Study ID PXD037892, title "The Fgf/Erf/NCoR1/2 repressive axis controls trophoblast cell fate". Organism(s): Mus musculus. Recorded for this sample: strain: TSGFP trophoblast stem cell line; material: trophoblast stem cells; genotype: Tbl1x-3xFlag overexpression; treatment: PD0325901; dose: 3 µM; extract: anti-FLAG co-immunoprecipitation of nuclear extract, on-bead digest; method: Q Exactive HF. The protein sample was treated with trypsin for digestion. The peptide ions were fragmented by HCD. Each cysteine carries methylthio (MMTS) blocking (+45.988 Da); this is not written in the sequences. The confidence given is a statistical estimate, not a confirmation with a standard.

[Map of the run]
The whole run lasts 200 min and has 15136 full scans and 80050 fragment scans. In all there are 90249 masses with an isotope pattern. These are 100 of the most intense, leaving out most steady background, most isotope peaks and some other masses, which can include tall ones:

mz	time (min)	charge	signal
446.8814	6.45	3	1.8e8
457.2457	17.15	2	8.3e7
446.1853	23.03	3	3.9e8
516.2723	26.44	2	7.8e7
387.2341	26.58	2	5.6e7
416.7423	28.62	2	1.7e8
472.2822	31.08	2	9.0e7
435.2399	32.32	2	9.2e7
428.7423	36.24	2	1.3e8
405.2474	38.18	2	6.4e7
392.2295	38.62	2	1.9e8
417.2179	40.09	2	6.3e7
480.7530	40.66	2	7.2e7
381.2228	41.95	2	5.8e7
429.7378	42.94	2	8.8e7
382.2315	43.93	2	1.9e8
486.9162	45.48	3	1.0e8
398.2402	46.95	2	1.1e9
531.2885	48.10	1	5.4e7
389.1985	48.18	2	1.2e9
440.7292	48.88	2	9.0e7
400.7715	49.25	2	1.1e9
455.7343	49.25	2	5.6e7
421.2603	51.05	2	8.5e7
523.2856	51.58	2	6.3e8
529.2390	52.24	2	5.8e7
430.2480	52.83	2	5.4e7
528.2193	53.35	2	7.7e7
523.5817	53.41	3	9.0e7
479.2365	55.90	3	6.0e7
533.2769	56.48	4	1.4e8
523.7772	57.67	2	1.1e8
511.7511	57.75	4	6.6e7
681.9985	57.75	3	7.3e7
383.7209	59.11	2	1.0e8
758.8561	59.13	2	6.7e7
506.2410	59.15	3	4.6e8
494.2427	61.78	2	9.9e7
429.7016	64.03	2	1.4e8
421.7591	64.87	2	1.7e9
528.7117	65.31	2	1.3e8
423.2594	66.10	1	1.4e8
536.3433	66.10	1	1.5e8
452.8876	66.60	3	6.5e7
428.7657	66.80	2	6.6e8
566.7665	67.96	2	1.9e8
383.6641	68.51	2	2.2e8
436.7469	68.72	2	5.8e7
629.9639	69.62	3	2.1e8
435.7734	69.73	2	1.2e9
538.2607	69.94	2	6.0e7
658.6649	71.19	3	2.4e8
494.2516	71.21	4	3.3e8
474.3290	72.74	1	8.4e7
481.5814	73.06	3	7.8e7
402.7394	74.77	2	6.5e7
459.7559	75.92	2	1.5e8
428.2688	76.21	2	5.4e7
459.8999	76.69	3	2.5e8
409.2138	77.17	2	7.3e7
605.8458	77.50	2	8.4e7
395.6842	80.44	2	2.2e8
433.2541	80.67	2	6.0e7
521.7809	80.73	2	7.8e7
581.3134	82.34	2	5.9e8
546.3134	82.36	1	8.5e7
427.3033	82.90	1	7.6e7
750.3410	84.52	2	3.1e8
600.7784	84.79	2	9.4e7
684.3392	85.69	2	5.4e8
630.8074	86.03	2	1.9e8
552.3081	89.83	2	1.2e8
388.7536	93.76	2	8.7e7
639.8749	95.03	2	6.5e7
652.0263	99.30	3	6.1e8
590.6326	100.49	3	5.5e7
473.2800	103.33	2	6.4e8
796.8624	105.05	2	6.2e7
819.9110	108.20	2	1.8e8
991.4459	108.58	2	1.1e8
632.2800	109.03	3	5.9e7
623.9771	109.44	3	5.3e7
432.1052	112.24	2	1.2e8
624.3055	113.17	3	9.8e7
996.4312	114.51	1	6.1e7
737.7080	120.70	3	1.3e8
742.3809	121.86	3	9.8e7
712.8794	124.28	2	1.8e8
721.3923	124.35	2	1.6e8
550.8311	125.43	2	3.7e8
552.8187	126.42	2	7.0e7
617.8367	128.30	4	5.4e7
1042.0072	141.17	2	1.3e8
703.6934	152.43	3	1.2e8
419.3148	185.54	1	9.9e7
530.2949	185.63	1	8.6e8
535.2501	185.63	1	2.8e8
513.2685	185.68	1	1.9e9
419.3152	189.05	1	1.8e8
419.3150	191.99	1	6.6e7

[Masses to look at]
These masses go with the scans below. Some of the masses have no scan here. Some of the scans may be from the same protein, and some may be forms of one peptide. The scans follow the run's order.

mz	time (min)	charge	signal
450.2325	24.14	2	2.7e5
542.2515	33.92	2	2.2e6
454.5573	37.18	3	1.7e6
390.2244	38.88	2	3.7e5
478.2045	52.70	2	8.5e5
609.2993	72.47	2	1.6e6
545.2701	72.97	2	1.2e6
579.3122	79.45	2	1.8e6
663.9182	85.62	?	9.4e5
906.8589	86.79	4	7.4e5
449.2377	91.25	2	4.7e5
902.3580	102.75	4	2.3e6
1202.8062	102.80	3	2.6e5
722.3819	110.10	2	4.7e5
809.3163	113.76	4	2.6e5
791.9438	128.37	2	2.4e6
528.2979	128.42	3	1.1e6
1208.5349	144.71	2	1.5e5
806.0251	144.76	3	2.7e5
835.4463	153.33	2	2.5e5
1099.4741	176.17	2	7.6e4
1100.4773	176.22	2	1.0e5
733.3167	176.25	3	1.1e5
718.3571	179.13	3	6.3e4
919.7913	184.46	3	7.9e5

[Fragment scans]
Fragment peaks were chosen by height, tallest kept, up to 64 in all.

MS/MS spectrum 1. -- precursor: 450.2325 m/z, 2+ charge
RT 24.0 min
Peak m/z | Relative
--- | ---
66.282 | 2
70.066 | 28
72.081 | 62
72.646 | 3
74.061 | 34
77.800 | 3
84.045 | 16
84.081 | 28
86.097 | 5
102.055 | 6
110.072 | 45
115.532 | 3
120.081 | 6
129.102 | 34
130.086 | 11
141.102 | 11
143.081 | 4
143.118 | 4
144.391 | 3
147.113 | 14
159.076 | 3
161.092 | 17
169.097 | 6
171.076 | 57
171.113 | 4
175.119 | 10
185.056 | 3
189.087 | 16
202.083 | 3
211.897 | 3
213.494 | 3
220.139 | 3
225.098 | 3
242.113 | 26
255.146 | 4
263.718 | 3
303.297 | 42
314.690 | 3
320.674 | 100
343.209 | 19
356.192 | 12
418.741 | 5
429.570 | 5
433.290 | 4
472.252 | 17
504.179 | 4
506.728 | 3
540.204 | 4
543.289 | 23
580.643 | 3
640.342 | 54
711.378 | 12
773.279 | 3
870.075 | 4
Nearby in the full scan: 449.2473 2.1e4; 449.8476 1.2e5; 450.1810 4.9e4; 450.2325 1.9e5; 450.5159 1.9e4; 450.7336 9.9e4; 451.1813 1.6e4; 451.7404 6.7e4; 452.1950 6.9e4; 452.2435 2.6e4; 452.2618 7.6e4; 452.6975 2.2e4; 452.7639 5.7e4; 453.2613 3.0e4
Explained peaks:
y1: 175.119
y3: 343.209
y4: 472.252
y5: 543.289
y6: 640.342
y6^2: 320.674
y7: 711.378
y7^2: 356.192
b2: 189.087
y2-17: 255.146
b2-18: 171.076
b3-18: 242.113
a1: 74.061
a2: 161.092
int AP-28: 141.102
int SA: 159.076
int AP: 169.097
Imm-P: 70.066
Imm-E-18: 84.045
Imm-E: 102.055
Suggested sequence: TSAPAEAPR
Confidence: confident
Source protein: Zinc finger and BTB domain-containing protein 44 (Zbtb44, A0A1L1SSL7)

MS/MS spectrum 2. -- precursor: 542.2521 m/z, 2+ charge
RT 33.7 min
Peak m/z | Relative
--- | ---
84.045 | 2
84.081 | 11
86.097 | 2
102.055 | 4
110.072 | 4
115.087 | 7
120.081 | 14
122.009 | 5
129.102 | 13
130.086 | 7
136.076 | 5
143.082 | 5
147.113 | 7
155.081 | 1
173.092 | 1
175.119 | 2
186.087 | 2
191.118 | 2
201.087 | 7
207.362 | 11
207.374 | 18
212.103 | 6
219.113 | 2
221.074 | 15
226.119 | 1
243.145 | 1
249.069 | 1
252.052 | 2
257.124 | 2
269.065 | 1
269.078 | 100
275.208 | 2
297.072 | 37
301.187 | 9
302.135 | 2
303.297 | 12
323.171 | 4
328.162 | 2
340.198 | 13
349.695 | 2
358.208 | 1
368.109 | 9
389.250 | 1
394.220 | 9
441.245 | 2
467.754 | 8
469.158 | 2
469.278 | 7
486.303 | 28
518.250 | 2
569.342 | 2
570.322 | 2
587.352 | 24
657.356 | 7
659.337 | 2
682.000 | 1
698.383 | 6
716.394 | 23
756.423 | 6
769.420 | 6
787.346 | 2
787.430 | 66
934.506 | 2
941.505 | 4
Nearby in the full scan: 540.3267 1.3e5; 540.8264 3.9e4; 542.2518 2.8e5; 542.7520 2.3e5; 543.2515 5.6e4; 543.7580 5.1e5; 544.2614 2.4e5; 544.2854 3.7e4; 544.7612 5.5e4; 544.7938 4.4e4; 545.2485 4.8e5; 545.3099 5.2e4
Explained peaks:
y1: 147.113
y2: 275.208
y3: 389.250
y4: 486.303
y5: 587.352
y6: 716.394
y7: 787.430
y7^2: 394.220
y8: 934.506
y8^2: 467.754
b2: 297.072
b3: 368.109
y1-18: 129.102
y1-17: 130.086
y4-17: 469.278
y5-18: 569.342
y5-17: 570.322
y6-18: 698.383
y6-18^2: 349.695
y7-18: 769.420
a1: 122.009
a2: 269.078
int AE-28: 173.092
int FA-28: 191.118
int AE: 201.087
int PN: 212.103
int FA: 219.113
int NK: 243.145
int AET: 302.135
int PNK: 340.198
int TPNK: 441.245
Imm-E-18: 84.045
Imm-K-17: 84.081
Imm-E: 102.055
Imm-F: 120.081
Suggested sequence: CFAETPNKK
Confidence: confident
Source protein: 116 kDa U5 small nuclear ribonucleoprotein component (Eftud2, O08810)
Probable second peptide in the scan: AAGGAVSTPAPGK, charge 2, m/z 542.29; its peaks: b2 143.082, b4 257.124, y3 301.187, b5 328.162, y7 657.356, y8 756.423, y11 941.505

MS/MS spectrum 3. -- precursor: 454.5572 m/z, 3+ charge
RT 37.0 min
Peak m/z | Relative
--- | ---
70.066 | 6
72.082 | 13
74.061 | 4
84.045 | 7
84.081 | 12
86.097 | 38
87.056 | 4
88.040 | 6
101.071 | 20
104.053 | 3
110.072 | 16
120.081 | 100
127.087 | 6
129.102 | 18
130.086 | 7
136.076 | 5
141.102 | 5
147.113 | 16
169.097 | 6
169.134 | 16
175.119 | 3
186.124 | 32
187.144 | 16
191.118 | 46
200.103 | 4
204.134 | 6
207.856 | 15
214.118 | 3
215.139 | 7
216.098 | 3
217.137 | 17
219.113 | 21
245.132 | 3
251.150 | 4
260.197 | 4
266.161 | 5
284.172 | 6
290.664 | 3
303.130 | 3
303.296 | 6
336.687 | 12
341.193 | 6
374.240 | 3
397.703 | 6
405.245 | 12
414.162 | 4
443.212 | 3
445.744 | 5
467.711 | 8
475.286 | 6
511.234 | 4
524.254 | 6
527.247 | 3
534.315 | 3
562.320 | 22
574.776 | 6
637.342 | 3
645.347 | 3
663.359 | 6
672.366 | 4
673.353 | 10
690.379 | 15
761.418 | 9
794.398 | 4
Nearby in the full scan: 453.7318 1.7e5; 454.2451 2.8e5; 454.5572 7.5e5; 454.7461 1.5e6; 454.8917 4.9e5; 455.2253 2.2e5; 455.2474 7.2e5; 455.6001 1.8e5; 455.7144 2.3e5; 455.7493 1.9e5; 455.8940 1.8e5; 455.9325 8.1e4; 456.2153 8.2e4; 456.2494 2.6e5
Explained peaks:
y1: 147.113
y1^2: 74.061
y2: 204.134
y3: 341.193
y8^2: 467.711
y9^2: 524.254
y10^2: 574.776
b2: 214.118
b9^2: 511.234
y1-18: 129.102
y1-17: 130.086
a1: 87.056
a2: 186.124
Imm-V: 72.082
Imm-K-17: 84.081
Imm-L/I: 86.097
Imm-H: 110.072
Suggested sequence: NVTLCGHLHHGK
Confidence: confident
Source protein: 116 kDa U5 small nuclear ribonucleoprotein component (Eftud2, O08810)
Probable second peptide in the scan: FAQSTNLK, charge 2, m/z 454.75; its peaks: b2 219.113, y2 260.197, y3 374.240, y4 475.286, y5 562.320, y6 690.379, y7 761.418

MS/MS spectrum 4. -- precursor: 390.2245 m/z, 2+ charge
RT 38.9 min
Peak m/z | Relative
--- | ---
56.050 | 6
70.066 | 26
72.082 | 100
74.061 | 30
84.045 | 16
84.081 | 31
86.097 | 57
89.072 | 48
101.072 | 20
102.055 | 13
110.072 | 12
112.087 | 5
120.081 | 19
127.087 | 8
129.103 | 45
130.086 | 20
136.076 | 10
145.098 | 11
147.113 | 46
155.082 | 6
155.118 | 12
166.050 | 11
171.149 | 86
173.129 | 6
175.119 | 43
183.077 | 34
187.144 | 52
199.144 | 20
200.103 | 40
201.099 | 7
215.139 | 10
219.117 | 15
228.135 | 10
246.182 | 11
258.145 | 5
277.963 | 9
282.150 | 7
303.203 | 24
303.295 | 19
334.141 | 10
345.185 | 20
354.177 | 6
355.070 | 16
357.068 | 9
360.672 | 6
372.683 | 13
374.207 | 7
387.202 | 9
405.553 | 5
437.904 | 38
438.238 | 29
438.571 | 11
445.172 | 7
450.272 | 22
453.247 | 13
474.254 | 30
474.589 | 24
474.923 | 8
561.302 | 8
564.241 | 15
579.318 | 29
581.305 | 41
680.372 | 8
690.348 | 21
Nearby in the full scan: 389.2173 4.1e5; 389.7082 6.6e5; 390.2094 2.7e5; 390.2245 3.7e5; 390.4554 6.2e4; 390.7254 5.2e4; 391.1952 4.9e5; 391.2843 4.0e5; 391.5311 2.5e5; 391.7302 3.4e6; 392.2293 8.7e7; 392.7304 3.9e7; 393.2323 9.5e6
Explained peaks:
y1: 175.119
y5: 579.318
y6: 680.372
b3: 258.145
b4-18: 387.202
a2: 173.129
Imm-V: 72.082
Imm-T: 74.061
Imm-L/I: 86.097
Imm-R-17: 112.087
Imm-F: 120.081
Suggested sequence: VTGFLSR
Confidence: tentative
Source protein: Disabled homolog 2-interacting protein (Dab2ip, Q3UHC7), if the peptide is right

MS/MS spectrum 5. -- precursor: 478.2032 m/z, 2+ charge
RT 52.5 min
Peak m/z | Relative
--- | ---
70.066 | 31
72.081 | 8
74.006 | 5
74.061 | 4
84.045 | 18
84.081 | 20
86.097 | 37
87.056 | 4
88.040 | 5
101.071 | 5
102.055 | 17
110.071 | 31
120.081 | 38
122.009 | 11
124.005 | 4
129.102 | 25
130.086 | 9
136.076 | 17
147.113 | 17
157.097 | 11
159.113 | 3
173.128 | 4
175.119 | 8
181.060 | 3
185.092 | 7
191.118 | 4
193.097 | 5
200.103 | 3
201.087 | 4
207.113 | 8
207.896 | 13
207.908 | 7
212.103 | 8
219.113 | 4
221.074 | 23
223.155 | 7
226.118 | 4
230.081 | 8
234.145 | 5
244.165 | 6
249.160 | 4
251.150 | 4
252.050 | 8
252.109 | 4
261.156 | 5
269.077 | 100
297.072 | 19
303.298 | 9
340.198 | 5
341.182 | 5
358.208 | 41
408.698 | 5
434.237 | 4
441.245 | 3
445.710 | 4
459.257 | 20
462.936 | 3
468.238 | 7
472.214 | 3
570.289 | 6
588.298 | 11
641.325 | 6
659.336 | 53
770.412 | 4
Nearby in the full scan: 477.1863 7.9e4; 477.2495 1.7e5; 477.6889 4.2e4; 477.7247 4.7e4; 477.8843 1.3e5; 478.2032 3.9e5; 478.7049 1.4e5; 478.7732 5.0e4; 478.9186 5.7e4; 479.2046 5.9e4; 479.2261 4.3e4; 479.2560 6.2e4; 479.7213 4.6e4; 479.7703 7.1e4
Relative to scan 2, the neutral mass is about 128.10 Da lighter. Recurring here: scan 2's b2 and y1. Shifted by that mass: that scan's y3 to 261.156 (y2 here), y4 to 358.208 (y3 here), y5 to 459.257 (y4 here), y6 to 588.298 (y5 here), y7 to 659.336 (y6 here).
Explained peaks:
y1: 147.113
y2: 261.156
y3: 358.208
y4: 459.257
y5: 588.298
y6: 659.336
b2: 297.072
y1-18: 129.102
y1-17: 130.086
y3-18: 340.198
y3-17: 341.182
y4-18: 441.245
y5-18: 570.289
y6-18: 641.325
a1: 122.009
a2: 269.077
int FA-28: 191.118
int AE: 201.087
int PN: 212.103
int FA: 219.113
Imm-P: 70.066
Imm-T: 74.061
Imm-E-18: 84.045
Imm-K-17: 84.081
Imm-N: 87.056
Imm-E: 102.055
Imm-F: 120.081
Suggested sequence: CFAETPNK
Confidence: confident
Source protein: 116 kDa U5 small nuclear ribonucleoprotein component (Eftud2, O08810)

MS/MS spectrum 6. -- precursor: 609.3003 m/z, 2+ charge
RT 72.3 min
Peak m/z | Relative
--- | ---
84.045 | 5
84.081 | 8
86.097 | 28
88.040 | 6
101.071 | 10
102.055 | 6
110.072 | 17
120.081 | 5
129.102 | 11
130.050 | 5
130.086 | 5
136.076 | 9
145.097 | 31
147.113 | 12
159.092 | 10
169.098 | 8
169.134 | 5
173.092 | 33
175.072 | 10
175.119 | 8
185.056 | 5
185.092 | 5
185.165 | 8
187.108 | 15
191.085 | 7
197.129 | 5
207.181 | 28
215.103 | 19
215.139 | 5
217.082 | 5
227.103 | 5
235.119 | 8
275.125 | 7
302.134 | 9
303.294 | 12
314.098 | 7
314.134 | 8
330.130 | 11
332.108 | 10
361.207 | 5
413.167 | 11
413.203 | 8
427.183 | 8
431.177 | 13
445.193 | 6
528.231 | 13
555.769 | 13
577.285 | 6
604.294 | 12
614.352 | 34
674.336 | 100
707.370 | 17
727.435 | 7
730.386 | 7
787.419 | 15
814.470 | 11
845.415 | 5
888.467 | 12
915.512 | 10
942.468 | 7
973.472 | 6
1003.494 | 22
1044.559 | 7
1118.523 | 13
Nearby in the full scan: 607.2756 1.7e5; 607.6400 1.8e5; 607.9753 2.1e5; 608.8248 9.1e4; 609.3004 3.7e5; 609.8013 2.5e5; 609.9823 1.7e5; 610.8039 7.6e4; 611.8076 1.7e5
Explained peaks:
y1: 147.113
y3: 361.207
y5: 577.285
y6: 674.336
y7: 787.419
y8: 888.467
y9: 1003.494
y10: 1118.523
b2: 215.103
b3: 330.130
b4: 431.177
y1-18: 129.102
y1-17: 130.086
b4-18: 413.167
a2: 187.108
a3: 302.134
int DDT-18: 314.098
int PSE: 314.134
int DDT: 332.108
int PSEV: 413.203
int DDTL: 445.193
int PSEVD: 528.231
Imm-E-18: 84.045
Imm-K-17: 84.081
Imm-L/I: 86.097
Imm-D: 88.040
Imm-E: 102.055
Suggested sequence: VDDTLPSEVDK
Confidence: confident
Source protein: 116 kDa U5 small nuclear ribonucleoprotein component (Eftud2, O08810)

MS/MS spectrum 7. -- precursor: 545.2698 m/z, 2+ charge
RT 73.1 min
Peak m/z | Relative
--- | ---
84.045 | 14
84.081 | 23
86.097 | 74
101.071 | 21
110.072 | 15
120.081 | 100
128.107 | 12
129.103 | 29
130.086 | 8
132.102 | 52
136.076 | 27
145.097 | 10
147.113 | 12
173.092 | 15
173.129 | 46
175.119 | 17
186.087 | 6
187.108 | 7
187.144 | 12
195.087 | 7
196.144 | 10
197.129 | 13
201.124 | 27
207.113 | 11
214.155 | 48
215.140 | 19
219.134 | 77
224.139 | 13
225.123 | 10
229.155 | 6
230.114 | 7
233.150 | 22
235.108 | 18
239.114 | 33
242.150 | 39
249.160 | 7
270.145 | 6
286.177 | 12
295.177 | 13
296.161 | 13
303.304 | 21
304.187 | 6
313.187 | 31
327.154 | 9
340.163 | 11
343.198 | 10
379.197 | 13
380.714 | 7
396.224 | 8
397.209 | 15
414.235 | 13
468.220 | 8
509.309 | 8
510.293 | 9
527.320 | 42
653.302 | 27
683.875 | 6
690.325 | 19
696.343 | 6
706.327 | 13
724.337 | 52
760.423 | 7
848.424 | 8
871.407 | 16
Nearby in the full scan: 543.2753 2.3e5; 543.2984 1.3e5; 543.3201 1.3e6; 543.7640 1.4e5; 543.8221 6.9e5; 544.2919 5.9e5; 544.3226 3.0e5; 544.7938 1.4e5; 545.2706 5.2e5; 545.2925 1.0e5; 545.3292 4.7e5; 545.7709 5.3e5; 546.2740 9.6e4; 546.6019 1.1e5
Explained peaks:
y1: 132.102
y2: 219.134
b2: 239.114
b3: 340.163
b4: 468.220
b6: 653.302
b6^2: 327.154
b7: 724.337
b8: 871.407
y2-18: 201.124
b7-18: 706.327
a7: 696.343
int QG: 186.087
int FS-28: 207.113
int TQ: 230.114
int FS: 235.108
Imm-Q-17: 84.045
Imm-L/I: 86.097
Imm-Q: 101.071
Imm-H: 110.072
Imm-F: 120.081
Suggested sequence: THTQGQAFSL
Confidence: confident
Source protein: 116 kDa U5 small nuclear ribonucleoprotein component (Eftud2, O08810)

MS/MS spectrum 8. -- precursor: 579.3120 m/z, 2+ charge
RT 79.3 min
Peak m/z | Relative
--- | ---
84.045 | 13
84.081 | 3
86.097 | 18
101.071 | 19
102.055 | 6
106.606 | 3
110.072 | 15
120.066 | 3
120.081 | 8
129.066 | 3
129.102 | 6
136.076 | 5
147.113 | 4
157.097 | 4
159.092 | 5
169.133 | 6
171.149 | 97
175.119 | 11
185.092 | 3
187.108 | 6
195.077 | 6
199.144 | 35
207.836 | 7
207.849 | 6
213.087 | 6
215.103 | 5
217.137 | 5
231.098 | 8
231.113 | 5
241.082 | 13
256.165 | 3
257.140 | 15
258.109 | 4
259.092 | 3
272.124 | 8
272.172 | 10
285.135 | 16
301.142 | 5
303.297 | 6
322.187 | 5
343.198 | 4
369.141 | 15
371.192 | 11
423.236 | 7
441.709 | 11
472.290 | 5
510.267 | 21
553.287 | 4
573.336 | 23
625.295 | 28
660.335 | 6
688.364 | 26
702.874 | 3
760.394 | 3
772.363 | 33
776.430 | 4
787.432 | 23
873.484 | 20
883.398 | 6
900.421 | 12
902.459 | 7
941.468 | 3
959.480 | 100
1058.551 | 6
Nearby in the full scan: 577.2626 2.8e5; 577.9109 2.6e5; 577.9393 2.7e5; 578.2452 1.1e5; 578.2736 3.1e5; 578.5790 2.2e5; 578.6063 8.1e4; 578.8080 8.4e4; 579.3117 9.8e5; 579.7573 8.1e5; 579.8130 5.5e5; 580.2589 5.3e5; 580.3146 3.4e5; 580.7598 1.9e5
Explained peaks:
y1: 175.119
y2: 272.172
y4: 472.290
y5: 573.336
y6: 688.364
y7: 787.432
y8: 902.459
y9: 959.480
y10: 1058.551
b2: 199.144
b3: 256.165
b4: 371.192
y9-18: 941.468
a2: 171.149
a4: 343.198
int VG-28: 129.102
int VG: 157.097
int DV-28: 187.108
int DV: 215.103
int VGD: 272.124
Imm-L/I: 86.097
Suggested sequence: VVGDVDTSLPR
Confidence: confident
Source protein: 116 kDa U5 small nuclear ribonucleoprotein component (Eftud2, O08810)

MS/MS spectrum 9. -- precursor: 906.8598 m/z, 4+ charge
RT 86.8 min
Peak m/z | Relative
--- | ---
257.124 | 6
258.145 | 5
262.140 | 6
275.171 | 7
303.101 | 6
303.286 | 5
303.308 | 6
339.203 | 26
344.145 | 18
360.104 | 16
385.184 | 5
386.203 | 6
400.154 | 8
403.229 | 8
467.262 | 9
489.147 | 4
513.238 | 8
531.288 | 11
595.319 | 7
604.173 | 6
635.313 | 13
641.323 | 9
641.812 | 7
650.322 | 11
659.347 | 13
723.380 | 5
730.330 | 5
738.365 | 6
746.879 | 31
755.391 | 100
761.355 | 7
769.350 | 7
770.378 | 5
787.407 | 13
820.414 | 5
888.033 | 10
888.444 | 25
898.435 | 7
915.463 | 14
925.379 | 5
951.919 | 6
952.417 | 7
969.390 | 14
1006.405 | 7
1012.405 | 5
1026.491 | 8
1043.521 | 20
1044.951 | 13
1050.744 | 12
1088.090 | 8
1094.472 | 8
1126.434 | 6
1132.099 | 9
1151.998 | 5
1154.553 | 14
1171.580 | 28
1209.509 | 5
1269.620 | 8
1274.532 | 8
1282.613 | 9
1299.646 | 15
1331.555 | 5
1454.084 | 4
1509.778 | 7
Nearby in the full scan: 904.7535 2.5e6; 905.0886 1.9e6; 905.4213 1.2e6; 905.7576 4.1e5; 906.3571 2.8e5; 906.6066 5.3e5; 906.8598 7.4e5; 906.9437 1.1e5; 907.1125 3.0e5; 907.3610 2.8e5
Explained peaks:
y2: 262.140
y5: 641.323
y11: 1269.620
y11^2: 635.313
y13^2: 761.355
y16^2: 951.919
y18^2: 1044.951
y20^2: 1151.998
y21^2: 1209.509
y23^2: 1331.555
y23^3: 888.033
y25^3: 969.390
y26^3: 1012.405
y27^3: 1050.744
y29^3: 1132.099
b3: 344.145
y10-18: 1154.553
int DED: 360.104
int DEDE: 489.147
y16^2 M+1: 952.417
Suggested sequence: DLDEDEDEDEDDVGEHEDDHPGM[Oxidation]EVVLHEDK selected as M+2
Confidence: leaning
Other possibilities: DLDEDEDEDEDDVGEHEDDHP[Oxidation]GMEVVLHEDK selected as M+2 (doubtful)
Source protein: 116 kDa U5 small nuclear ribonucleoprotein component (Eftud2, O08810)

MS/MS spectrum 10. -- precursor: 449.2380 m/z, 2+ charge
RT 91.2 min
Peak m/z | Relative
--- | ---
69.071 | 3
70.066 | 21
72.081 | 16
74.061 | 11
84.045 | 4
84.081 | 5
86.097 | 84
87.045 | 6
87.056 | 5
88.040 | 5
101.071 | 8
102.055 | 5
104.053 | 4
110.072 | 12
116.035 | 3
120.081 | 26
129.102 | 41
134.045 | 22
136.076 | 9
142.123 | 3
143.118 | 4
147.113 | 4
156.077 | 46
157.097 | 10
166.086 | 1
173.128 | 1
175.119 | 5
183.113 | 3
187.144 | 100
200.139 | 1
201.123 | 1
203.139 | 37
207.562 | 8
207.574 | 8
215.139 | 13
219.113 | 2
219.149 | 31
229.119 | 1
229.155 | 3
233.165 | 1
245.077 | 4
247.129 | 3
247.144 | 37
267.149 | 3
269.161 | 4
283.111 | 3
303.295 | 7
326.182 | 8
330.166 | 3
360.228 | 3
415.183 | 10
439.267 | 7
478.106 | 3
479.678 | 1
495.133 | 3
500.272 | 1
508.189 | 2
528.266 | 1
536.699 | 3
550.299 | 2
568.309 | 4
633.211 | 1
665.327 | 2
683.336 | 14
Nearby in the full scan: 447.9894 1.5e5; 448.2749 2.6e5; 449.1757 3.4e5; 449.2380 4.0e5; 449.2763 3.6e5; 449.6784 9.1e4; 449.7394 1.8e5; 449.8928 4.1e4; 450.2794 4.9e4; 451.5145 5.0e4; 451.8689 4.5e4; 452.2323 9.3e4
Explained peaks:
y1: 156.077
y2: 269.161
y3: 326.182
y4: 439.267
y5: 568.309
y6: 683.336
b2: 215.139
b3: 330.166
y5-18: 550.299
y6-18: 665.327
a1: 74.061
a2: 187.144
int LD-28: 201.123
int LD: 229.119
int DE: 245.077
int DELG: 415.183
Imm-E-18: 84.045
Imm-L/I: 86.097
Imm-D: 88.040
Imm-E: 102.055
Imm-H: 110.072
Suggested sequence: TLDELGIH
Confidence: confident
Source protein: 116 kDa U5 small nuclear ribonucleoprotein component (Eftud2, O08810)

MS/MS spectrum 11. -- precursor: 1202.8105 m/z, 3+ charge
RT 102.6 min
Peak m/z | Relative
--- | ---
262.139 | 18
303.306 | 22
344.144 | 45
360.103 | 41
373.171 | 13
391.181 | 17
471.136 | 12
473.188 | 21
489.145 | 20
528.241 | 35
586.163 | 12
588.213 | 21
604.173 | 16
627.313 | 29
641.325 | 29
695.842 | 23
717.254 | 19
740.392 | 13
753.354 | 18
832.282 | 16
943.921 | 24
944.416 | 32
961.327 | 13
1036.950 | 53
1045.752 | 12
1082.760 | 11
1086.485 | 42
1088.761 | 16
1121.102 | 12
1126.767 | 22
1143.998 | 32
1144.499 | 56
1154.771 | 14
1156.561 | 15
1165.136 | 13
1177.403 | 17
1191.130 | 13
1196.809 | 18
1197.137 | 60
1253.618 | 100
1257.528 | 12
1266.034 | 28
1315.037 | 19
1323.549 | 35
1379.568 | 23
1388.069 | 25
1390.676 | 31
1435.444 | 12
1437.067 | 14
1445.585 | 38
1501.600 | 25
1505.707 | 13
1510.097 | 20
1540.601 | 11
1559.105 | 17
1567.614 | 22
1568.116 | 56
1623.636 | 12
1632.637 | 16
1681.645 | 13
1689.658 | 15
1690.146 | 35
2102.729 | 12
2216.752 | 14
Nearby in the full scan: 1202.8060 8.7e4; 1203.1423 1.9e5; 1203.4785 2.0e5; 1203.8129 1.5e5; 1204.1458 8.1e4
Explained peaks:
y2: 262.139
y3: 391.181
y4: 528.241
y5: 641.325
y6: 740.392
y10: 1156.561
y11: 1253.618
y11^2: 627.313
y12: 1390.676
y12^2: 695.842
y13: 1505.707
y13^2: 753.354
y16^2: 943.921
y18^2: 1036.950
y19^2: 1086.485
y20^2: 1143.998
y22^2: 1266.034
y23^2: 1323.549
y24^2: 1388.069
y25^2: 1445.585
y26^2: 1510.097
y27^2: 1567.614
y29^2: 1689.658
y29^3: 1126.767
b3: 344.144
b4: 473.188
b5: 588.213
b6: 717.254
b7: 832.282
b8: 961.327
b12: 1435.444
b19: 2216.752
b20^2: 1177.403
y3-18: 373.171
y22-17^2: 1257.528
y23-17^2: 1315.037
y25-17^2: 1437.067
y26-17^2: 1501.600
y27-17^2: 1559.105
y28-17^2: 1623.636
precursor-18^3: 1196.809
precursor-17^3: 1197.137
int DED: 360.103
int DEDE: 489.145
y16^2 M+1: 944.416
y20^2 M+1: 1144.499
y27^2 M+1: 1568.116
y29^2 M+1: 1690.146
Suggested sequence: DLDEDEDEDEDDVGEHEDDHPGMEVVLHEDK
Confidence: confident
Source protein: 116 kDa U5 small nuclear ribonucleoprotein component (Eftud2, O08810)

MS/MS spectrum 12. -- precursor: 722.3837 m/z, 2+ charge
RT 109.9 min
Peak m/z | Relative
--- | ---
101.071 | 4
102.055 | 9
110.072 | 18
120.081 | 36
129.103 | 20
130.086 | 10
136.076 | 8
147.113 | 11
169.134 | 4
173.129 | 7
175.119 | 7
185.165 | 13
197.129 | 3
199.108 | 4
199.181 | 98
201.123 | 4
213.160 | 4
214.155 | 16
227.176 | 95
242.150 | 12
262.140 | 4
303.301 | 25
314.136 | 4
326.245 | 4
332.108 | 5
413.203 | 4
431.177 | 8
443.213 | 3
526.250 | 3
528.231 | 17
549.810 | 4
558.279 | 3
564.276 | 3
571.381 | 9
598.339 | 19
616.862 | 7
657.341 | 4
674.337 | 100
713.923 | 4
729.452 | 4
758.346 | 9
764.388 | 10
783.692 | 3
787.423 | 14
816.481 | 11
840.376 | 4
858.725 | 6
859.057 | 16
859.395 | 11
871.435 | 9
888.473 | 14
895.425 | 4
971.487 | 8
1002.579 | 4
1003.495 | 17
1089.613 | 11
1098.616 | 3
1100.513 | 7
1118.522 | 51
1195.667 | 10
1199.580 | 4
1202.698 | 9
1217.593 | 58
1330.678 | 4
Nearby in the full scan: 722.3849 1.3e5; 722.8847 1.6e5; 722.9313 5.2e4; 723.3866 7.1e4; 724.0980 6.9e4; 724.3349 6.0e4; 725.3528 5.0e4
Compared with scan 6, the neutral mass is about 226.17 Da heavier. Recurring here: scan 6's y1, y6, y7, y8, y9 and y10. Shifted by that mass: that scan's b4 to 657.341 (b6 here).
Explained peaks:
y1: 147.113
y2: 262.140
y6: 674.337
y7: 787.423
y8: 888.473
y9: 1003.495
y10: 1118.522
y11: 1217.593
y12: 1330.678
b2: 227.176
b3: 326.245
b6: 657.341
y1-18: 129.103
y1-17: 130.086
y8-17: 871.435
y10-18: 1100.513
y11-18: 1199.580
a2: 199.181
int LV-28: 185.165
int LV: 213.160
int PSE: 314.136
int DDT: 332.108
int PSEV: 413.203
int VDDT: 431.177
int LVDD: 443.213
int PSEVD: 528.231
Imm-E: 102.055
Suggested sequence: ILVDDTLPSEVDK
Confidence: confident
Source protein: 116 kDa U5 small nuclear ribonucleoprotein component (Eftud2, O08810)

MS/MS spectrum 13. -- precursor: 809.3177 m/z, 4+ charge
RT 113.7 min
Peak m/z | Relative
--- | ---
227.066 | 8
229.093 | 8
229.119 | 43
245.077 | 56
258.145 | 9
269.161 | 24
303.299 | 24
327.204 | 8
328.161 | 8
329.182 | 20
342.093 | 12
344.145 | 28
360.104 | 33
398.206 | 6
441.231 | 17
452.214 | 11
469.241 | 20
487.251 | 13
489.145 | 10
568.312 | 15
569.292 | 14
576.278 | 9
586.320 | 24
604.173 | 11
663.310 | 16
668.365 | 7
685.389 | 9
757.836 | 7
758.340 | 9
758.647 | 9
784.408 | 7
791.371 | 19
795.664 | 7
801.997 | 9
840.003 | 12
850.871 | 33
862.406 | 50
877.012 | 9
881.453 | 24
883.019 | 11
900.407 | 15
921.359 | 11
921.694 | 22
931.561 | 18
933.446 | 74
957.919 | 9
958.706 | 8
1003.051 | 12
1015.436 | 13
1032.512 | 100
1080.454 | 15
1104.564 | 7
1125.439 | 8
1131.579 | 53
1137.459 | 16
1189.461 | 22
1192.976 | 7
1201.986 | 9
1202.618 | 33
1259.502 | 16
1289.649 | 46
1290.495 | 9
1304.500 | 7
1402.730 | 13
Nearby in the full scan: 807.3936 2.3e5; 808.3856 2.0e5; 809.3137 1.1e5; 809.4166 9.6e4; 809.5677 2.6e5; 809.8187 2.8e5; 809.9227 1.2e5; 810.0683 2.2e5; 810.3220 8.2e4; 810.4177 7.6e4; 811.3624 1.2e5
Compared with scan 11, the neutral mass is about 372.17 Da lighter. The peaks in common include that scan's b3. Moved by the same mass, divided by the ion's charge: scan 11's y5 to 269.161 (y2 here), y10 to 784.408 (y7 here), y11 to 881.453 (y8 here), y11^2 to 441.231 (y8^2 here), y16^2 to 757.836 (y13^2 here).
Explained peaks:
y2: 269.161
y7: 784.408
y8: 881.453
y8^2: 441.231
y13^2: 757.836
y15^2: 850.871
y16^2: 900.407
y17^2: 957.919
y18^2: 1015.436
y20^2: 1137.459
y20^3: 758.647
y21^2: 1201.986
y22^2: 1259.502
y22^3: 840.003
y23^3: 883.019
y24^3: 921.359
b2: 229.119
b3: 344.145
y21-18^2: 1192.976
int DED-18: 342.093
int DED: 360.104
int DEDE: 489.145
y13^2 M+1: 758.340
y24^3 M+1: 921.694
Suggested sequence: DLDEDEDEDEDDVGEHEDDHPGMEVVLH
Confidence: confident
Source protein: 116 kDa U5 small nuclear ribonucleoprotein component (Eftud2, O08810)

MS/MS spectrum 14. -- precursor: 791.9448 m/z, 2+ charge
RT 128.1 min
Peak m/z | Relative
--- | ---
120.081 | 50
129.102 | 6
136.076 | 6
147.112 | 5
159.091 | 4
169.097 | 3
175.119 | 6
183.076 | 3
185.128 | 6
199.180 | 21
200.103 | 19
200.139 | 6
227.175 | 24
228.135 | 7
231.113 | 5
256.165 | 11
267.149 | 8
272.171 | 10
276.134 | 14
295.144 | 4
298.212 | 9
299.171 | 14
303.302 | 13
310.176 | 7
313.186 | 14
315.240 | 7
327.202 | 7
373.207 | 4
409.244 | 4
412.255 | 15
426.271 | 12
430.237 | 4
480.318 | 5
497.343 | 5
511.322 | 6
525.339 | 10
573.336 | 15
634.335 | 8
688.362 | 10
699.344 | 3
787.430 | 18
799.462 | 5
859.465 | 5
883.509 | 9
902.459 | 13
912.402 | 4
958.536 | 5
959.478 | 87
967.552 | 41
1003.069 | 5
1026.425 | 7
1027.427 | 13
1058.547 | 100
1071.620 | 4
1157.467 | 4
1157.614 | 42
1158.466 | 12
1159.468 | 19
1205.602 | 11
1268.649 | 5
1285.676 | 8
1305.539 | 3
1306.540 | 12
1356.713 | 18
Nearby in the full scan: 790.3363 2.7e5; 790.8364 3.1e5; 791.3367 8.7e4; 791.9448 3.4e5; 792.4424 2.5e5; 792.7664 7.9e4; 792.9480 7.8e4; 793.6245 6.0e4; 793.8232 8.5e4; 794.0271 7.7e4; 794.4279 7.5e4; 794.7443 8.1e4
Compared with scan 8, this peptide measures about 425.27 Da heavier. The peaks in common include that scan's y1, y2, y5, y6, y7, y8, y9 and y10.
Explained peaks:
y1: 175.119
y2: 272.171
y5: 573.336
y6: 688.362
y7: 787.430
y8: 902.459
y9: 959.478
y10: 1058.547
y11: 1157.614
y12: 1285.676
y13: 1356.713
b2: 227.175
b3: 298.212
b4: 426.271
b5: 525.339
y12-17: 1268.649
y12-18^2: 634.335
b4-17: 409.244
a2: 199.180
a5: 497.343
int LA: 185.128
int AQ: 200.103
int QV-28: 200.139
int QV: 228.135
int VVG: 256.165
int AQV: 299.171
int LAQ: 313.186
int QVV: 327.202
int LAQV: 412.255
Suggested sequence: ILAQVVGDVDTSLPR
Confidence: confident
Source protein: 116 kDa U5 small nuclear ribonucleoprotein component (Eftud2, O08810)

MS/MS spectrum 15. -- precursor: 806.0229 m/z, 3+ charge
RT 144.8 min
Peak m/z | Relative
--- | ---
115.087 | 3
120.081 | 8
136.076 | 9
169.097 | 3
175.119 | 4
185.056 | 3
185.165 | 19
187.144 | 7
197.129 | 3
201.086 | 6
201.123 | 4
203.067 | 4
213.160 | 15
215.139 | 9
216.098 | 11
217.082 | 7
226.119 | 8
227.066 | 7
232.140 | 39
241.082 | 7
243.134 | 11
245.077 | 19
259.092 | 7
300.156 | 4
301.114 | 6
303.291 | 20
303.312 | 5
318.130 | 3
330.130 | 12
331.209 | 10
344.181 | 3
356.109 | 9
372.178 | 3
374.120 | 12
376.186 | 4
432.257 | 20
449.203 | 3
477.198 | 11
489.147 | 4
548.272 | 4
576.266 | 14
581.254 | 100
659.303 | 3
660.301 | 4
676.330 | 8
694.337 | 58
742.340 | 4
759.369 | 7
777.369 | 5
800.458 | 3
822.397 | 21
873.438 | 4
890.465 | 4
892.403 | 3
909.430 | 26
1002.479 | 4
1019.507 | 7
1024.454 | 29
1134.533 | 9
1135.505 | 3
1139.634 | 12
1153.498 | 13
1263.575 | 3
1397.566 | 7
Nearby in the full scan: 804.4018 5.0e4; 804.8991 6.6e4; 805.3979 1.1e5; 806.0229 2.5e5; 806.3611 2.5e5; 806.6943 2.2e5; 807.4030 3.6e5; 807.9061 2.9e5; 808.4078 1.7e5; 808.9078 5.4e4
Explained peaks:
y1: 175.119
y2: 232.140
y3: 331.209
y4: 432.257
y5: 581.254
y6: 694.337
y7: 822.397
y8: 909.430
y9: 1024.454
y10: 1153.498
y12: 1397.566
b2: 213.160
b6: 676.330
b8: 890.465
b9: 1019.507
b10: 1134.533
b11: 1263.575
y8-17: 892.403
b6-17: 659.303
b7-18: 759.369
b8-17: 873.438
b9-17: 1002.479
a2: 185.165
int DS-18: 185.056
int TL-28: 187.144
int TL-18: 197.129
int TV: 201.123
int DS: 203.067
int TL: 215.139
int SQ: 216.098
int ED-28: 217.082
int ED-18: 227.066
int EE-18: 241.082
int LE: 243.134
int ED: 245.077
int EE: 259.092
int LGE: 300.156
int GEN: 301.114
int TLE: 344.181
int EDE-18: 356.109
int EDE: 374.120
int DEED: 489.147
Imm-Y: 136.076
Suggested sequence: VLGENYTLEDEEDSQICTVGR
Confidence: confident
Source protein: 116 kDa U5 small nuclear ribonucleoprotein component (Eftud2, O08810)

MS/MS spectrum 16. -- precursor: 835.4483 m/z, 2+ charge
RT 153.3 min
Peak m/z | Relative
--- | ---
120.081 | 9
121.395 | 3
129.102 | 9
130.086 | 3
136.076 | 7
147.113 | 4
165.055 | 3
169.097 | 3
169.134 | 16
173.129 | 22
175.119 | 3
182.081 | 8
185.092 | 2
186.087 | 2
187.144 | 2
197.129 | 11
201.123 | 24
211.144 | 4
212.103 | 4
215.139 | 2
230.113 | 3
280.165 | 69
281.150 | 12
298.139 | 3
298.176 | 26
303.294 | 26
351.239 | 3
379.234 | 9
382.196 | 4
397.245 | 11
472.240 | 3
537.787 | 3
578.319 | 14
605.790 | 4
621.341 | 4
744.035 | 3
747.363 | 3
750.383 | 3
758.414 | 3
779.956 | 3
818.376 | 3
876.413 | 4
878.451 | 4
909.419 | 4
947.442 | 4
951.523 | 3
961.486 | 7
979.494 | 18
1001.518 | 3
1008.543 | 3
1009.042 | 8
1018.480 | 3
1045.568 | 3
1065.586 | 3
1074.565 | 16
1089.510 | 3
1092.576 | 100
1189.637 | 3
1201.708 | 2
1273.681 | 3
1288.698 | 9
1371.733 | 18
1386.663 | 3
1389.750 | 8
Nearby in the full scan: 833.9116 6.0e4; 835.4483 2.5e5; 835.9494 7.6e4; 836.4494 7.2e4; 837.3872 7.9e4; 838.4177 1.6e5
Explained peaks:
y1: 182.081
y2: 281.150
y3: 382.196
y5: 578.319
b5: 621.341
b6: 750.383
b7: 878.451
b8: 979.494
b9: 1092.576
b10: 1189.637
b11: 1288.698
b12: 1389.750
b8-18: 961.486
b9-18: 1074.565
b9-18^2: 537.787
b12-18: 1371.733
int PV-28: 169.134
int VT-28: 173.129
int TL-28: 187.144
int PV: 197.129
int VT: 201.123
int LP: 211.144
int QT-18: 212.103
int TL: 215.139
int QT: 230.113
int PVT-18: 280.165
int PVT: 298.176
int PVTV: 397.245
int EQTL: 472.240
Imm-F: 120.081
Imm-Y: 136.076
Suggested sequence: KFTLMEQTLPVTVY
Confidence: confident
Source protein: 116 kDa U5 small nuclear ribonucleoprotein component (Eftud2, O08810)

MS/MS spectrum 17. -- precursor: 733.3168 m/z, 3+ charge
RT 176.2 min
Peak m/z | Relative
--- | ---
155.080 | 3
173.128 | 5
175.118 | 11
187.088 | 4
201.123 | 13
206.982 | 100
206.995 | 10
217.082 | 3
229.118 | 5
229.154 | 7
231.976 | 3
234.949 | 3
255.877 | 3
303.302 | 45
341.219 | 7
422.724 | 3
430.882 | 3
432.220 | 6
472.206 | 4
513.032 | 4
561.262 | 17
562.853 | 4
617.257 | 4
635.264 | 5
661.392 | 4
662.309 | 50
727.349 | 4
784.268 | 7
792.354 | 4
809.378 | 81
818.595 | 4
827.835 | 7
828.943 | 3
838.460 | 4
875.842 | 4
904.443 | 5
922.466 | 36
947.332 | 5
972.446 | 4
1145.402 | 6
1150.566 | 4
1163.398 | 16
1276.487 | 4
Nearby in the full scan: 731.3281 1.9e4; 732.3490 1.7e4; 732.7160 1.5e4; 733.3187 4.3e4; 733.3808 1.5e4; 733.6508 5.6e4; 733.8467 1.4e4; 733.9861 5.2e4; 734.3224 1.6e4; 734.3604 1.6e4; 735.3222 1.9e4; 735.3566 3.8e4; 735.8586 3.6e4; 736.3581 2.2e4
Explained peaks:
y1: 175.118
y3: 432.220
y4: 561.262
y5: 662.309
y6: 809.378
y7: 922.466
y9: 1150.566
b5: 635.264
b6: 784.268
b7: 947.332
b9: 1163.398
b10: 1276.487
y6-17: 792.354
y7-18: 904.443
b5-18: 617.257
b9-18: 1145.402
int DL-28: 201.123
int TD: 217.082
int DL: 229.118
int DQDL: 472.206
Suggested sequence: YDQDLCYTDILFTEQER
Confidence: confident
Source protein: 116 kDa U5 small nuclear ribonucleoprotein component (Eftud2, O08810)

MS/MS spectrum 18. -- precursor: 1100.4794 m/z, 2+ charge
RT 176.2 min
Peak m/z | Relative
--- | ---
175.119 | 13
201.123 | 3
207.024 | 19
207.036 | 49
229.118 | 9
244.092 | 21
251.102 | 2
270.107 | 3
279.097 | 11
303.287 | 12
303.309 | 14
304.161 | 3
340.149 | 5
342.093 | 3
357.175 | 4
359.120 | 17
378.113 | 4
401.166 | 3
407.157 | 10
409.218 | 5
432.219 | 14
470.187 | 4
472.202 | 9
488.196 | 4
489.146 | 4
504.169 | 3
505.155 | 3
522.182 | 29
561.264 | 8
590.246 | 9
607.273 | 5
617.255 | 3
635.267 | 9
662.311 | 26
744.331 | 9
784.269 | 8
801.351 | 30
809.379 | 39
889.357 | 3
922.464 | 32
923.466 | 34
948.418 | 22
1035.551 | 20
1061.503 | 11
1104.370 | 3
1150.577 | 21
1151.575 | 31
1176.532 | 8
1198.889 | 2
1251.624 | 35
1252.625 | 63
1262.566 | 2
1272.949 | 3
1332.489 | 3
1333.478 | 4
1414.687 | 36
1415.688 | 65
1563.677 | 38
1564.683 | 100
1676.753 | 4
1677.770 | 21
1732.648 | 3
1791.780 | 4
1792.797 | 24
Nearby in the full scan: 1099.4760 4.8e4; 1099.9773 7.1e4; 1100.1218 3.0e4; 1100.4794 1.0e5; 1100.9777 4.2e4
Explained peaks:
y1: 175.119
y2: 304.161
y3: 432.219
y4: 561.264
y5: 662.311
y6: 809.379
y7: 922.464
y8: 1035.551
y9: 1150.577
y10: 1251.624
y11: 1414.687
y12: 1563.677
y13: 1676.753
y14: 1791.780
b2: 279.097
b3: 407.157
b4: 522.182
b5: 635.267
b6: 784.269
b4-18: 504.169
b4-17: 505.155
b5-18: 617.255
a2: 251.102
a5: 607.273
int QDL: 357.175
int DQD: 359.120
int DLC: 378.113
int DQDL: 472.202
int TEQE: 488.196
y7 M+1: 923.466
y9 M+1: 1151.575
y10 M+1: 1252.625
y11 M+1: 1415.688
y12 M+1: 1564.683
y13 M+1: 1677.770
y14 M+1: 1792.797
Suggested sequence: YDQDLCYTDILFTEQER selected as M+2
Confidence: confident
Source protein: 116 kDa U5 small nuclear ribonucleoprotein component (Eftud2, O08810)

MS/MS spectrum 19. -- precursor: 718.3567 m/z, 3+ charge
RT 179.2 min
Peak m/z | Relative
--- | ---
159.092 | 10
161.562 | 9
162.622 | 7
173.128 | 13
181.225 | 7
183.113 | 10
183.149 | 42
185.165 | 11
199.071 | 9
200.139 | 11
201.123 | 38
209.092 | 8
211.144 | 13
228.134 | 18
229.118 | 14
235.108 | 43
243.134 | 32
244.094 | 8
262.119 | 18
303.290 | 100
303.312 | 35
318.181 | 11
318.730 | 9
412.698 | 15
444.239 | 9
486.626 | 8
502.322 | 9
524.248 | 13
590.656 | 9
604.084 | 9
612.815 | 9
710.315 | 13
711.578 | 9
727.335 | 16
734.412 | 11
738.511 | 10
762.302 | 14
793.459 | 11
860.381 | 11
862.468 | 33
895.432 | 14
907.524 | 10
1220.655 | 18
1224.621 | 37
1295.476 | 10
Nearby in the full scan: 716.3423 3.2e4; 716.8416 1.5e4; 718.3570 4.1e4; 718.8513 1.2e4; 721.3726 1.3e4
Explained peaks: no assignments
Suggested sequence: no confident match

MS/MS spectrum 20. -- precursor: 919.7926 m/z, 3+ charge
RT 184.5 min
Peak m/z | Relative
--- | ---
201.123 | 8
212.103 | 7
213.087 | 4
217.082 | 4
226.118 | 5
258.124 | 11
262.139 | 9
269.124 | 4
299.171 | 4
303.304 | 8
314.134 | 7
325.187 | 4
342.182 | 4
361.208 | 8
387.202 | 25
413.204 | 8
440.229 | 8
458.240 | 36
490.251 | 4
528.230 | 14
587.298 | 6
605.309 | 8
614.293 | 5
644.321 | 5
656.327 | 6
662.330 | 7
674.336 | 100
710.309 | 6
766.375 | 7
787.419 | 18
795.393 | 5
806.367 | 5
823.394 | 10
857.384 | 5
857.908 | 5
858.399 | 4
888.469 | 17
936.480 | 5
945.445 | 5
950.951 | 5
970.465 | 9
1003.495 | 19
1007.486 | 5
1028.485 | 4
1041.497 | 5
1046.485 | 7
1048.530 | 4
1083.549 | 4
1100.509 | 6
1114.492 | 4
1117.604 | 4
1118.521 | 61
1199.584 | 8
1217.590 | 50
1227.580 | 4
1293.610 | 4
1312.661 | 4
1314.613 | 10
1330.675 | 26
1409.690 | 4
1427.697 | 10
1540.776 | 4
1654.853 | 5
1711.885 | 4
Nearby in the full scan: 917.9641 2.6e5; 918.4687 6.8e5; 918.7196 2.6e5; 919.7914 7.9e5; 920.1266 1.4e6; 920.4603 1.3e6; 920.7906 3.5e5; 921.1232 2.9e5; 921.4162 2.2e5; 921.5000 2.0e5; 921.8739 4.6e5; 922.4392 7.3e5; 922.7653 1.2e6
Against scan 12, the neutral mass is about 1313.60 Da heavier. The peaks in common include scan 12's y2, y6, y7, y8, y9, y10, y11 and y12. Moved by the same mass: that scan's b2 to 1540.776 (b15 here).
Explained peaks:
y2: 262.139
y3: 361.208
y4: 490.251
y6: 674.336
y7: 787.419
y8: 888.469
y9: 1003.495
y10: 1118.521
y11: 1217.590
y12: 1330.675
y15: 1654.853
y16: 1711.885
y20^2: 1048.530
b2: 201.123
b3: 387.202
b4: 458.240
b5: 605.309
b6: 662.330
b9: 945.445
b10: 1046.485
b13: 1314.613
b14: 1427.697
b15: 1540.776
y6-18: 656.327
y10-18: 1100.509
y11-18: 1199.584
y12-18: 1312.661
b4-18: 440.229
b5-18: 587.298
b6-18: 644.321
b10-18: 1028.485
b14-18: 1409.690
int PN: 212.103
int PD: 213.087
int DT: 217.082
int WA: 258.124
int GPN: 269.124
int PSE: 314.134
int PNI: 325.187
int PSEV: 413.204
int PSEVD: 528.230
Suggested sequence: SIWAFGPDATGPNILVDDTLPSEVDK
Confidence: confident
Source protein: 116 kDa U5 small nuclear ribonucleoprotein component (Eftud2, O08810)

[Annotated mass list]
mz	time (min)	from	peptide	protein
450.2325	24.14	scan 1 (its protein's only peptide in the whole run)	TSAPAEAPR	Zbtb44 (rests on one peptide)
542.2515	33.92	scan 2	CFAETPNKK	Eftud2
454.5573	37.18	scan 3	NVTLCGHLHHGK	Eftud2
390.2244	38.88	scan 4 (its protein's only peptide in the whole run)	VTGFLSR (uncertain)	Dab2ip, if the peptide is right (rests on one peptide)
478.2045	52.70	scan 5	CFAETPNK	Eftud2
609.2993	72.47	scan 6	VDDTLPSEVDK	Eftud2
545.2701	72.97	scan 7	THTQGQAFSL	Eftud2
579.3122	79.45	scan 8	VVGDVDTSLPR	Eftud2
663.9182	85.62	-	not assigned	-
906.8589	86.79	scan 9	DLDEDEDEDEDDVGEHEDDHPGM[Oxidation]EVVLHEDK selected as M+2 (site uncertain)	Eftud2
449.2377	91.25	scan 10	TLDELGIH	Eftud2
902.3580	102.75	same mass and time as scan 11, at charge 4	DLDEDEDEDEDDVGEHEDDHPGMEVVLHEDK	Eftud2
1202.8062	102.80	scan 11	DLDEDEDEDEDDVGEHEDDHPGMEVVLHEDK	Eftud2
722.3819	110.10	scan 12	ILVDDTLPSEVDK	Eftud2
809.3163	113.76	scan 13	DLDEDEDEDEDDVGEHEDDHPGMEVVLH	Eftud2
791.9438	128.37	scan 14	ILAQVVGDVDTSLPR	Eftud2
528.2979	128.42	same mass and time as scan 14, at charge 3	ILAQVVGDVDTSLPR	Eftud2
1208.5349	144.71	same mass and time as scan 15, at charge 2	VLGENYTLEDEEDSQICTVGR	Eftud2
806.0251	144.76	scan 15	VLGENYTLEDEEDSQICTVGR	Eftud2
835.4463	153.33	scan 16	KFTLMEQTLPVTVY	Eftud2
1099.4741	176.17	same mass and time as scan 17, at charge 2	YDQDLCYTDILFTEQER	Eftud2
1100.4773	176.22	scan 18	YDQDLCYTDILFTEQER selected as M+2	Eftud2
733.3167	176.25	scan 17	YDQDLCYTDILFTEQER	Eftud2
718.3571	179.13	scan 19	not assigned	-
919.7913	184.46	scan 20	SIWAFGPDATGPNILVDDTLPSEVDK	Eftud2

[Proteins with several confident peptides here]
- Scans 2, 3, 5, 6, 7, 8, 9, 10, 11, 12, 13, 14, 15, 16, 17, 18 and 20: 15 peptides of 116 kDa U5 small nuclear ribonucleoprotein component (Eftud2, O08810). These scans cover residues 32-62, 100-113, 130-141, 160-176, 379-401, 508-528, 673-681, 730-755 and 888-897 of its 971 residues.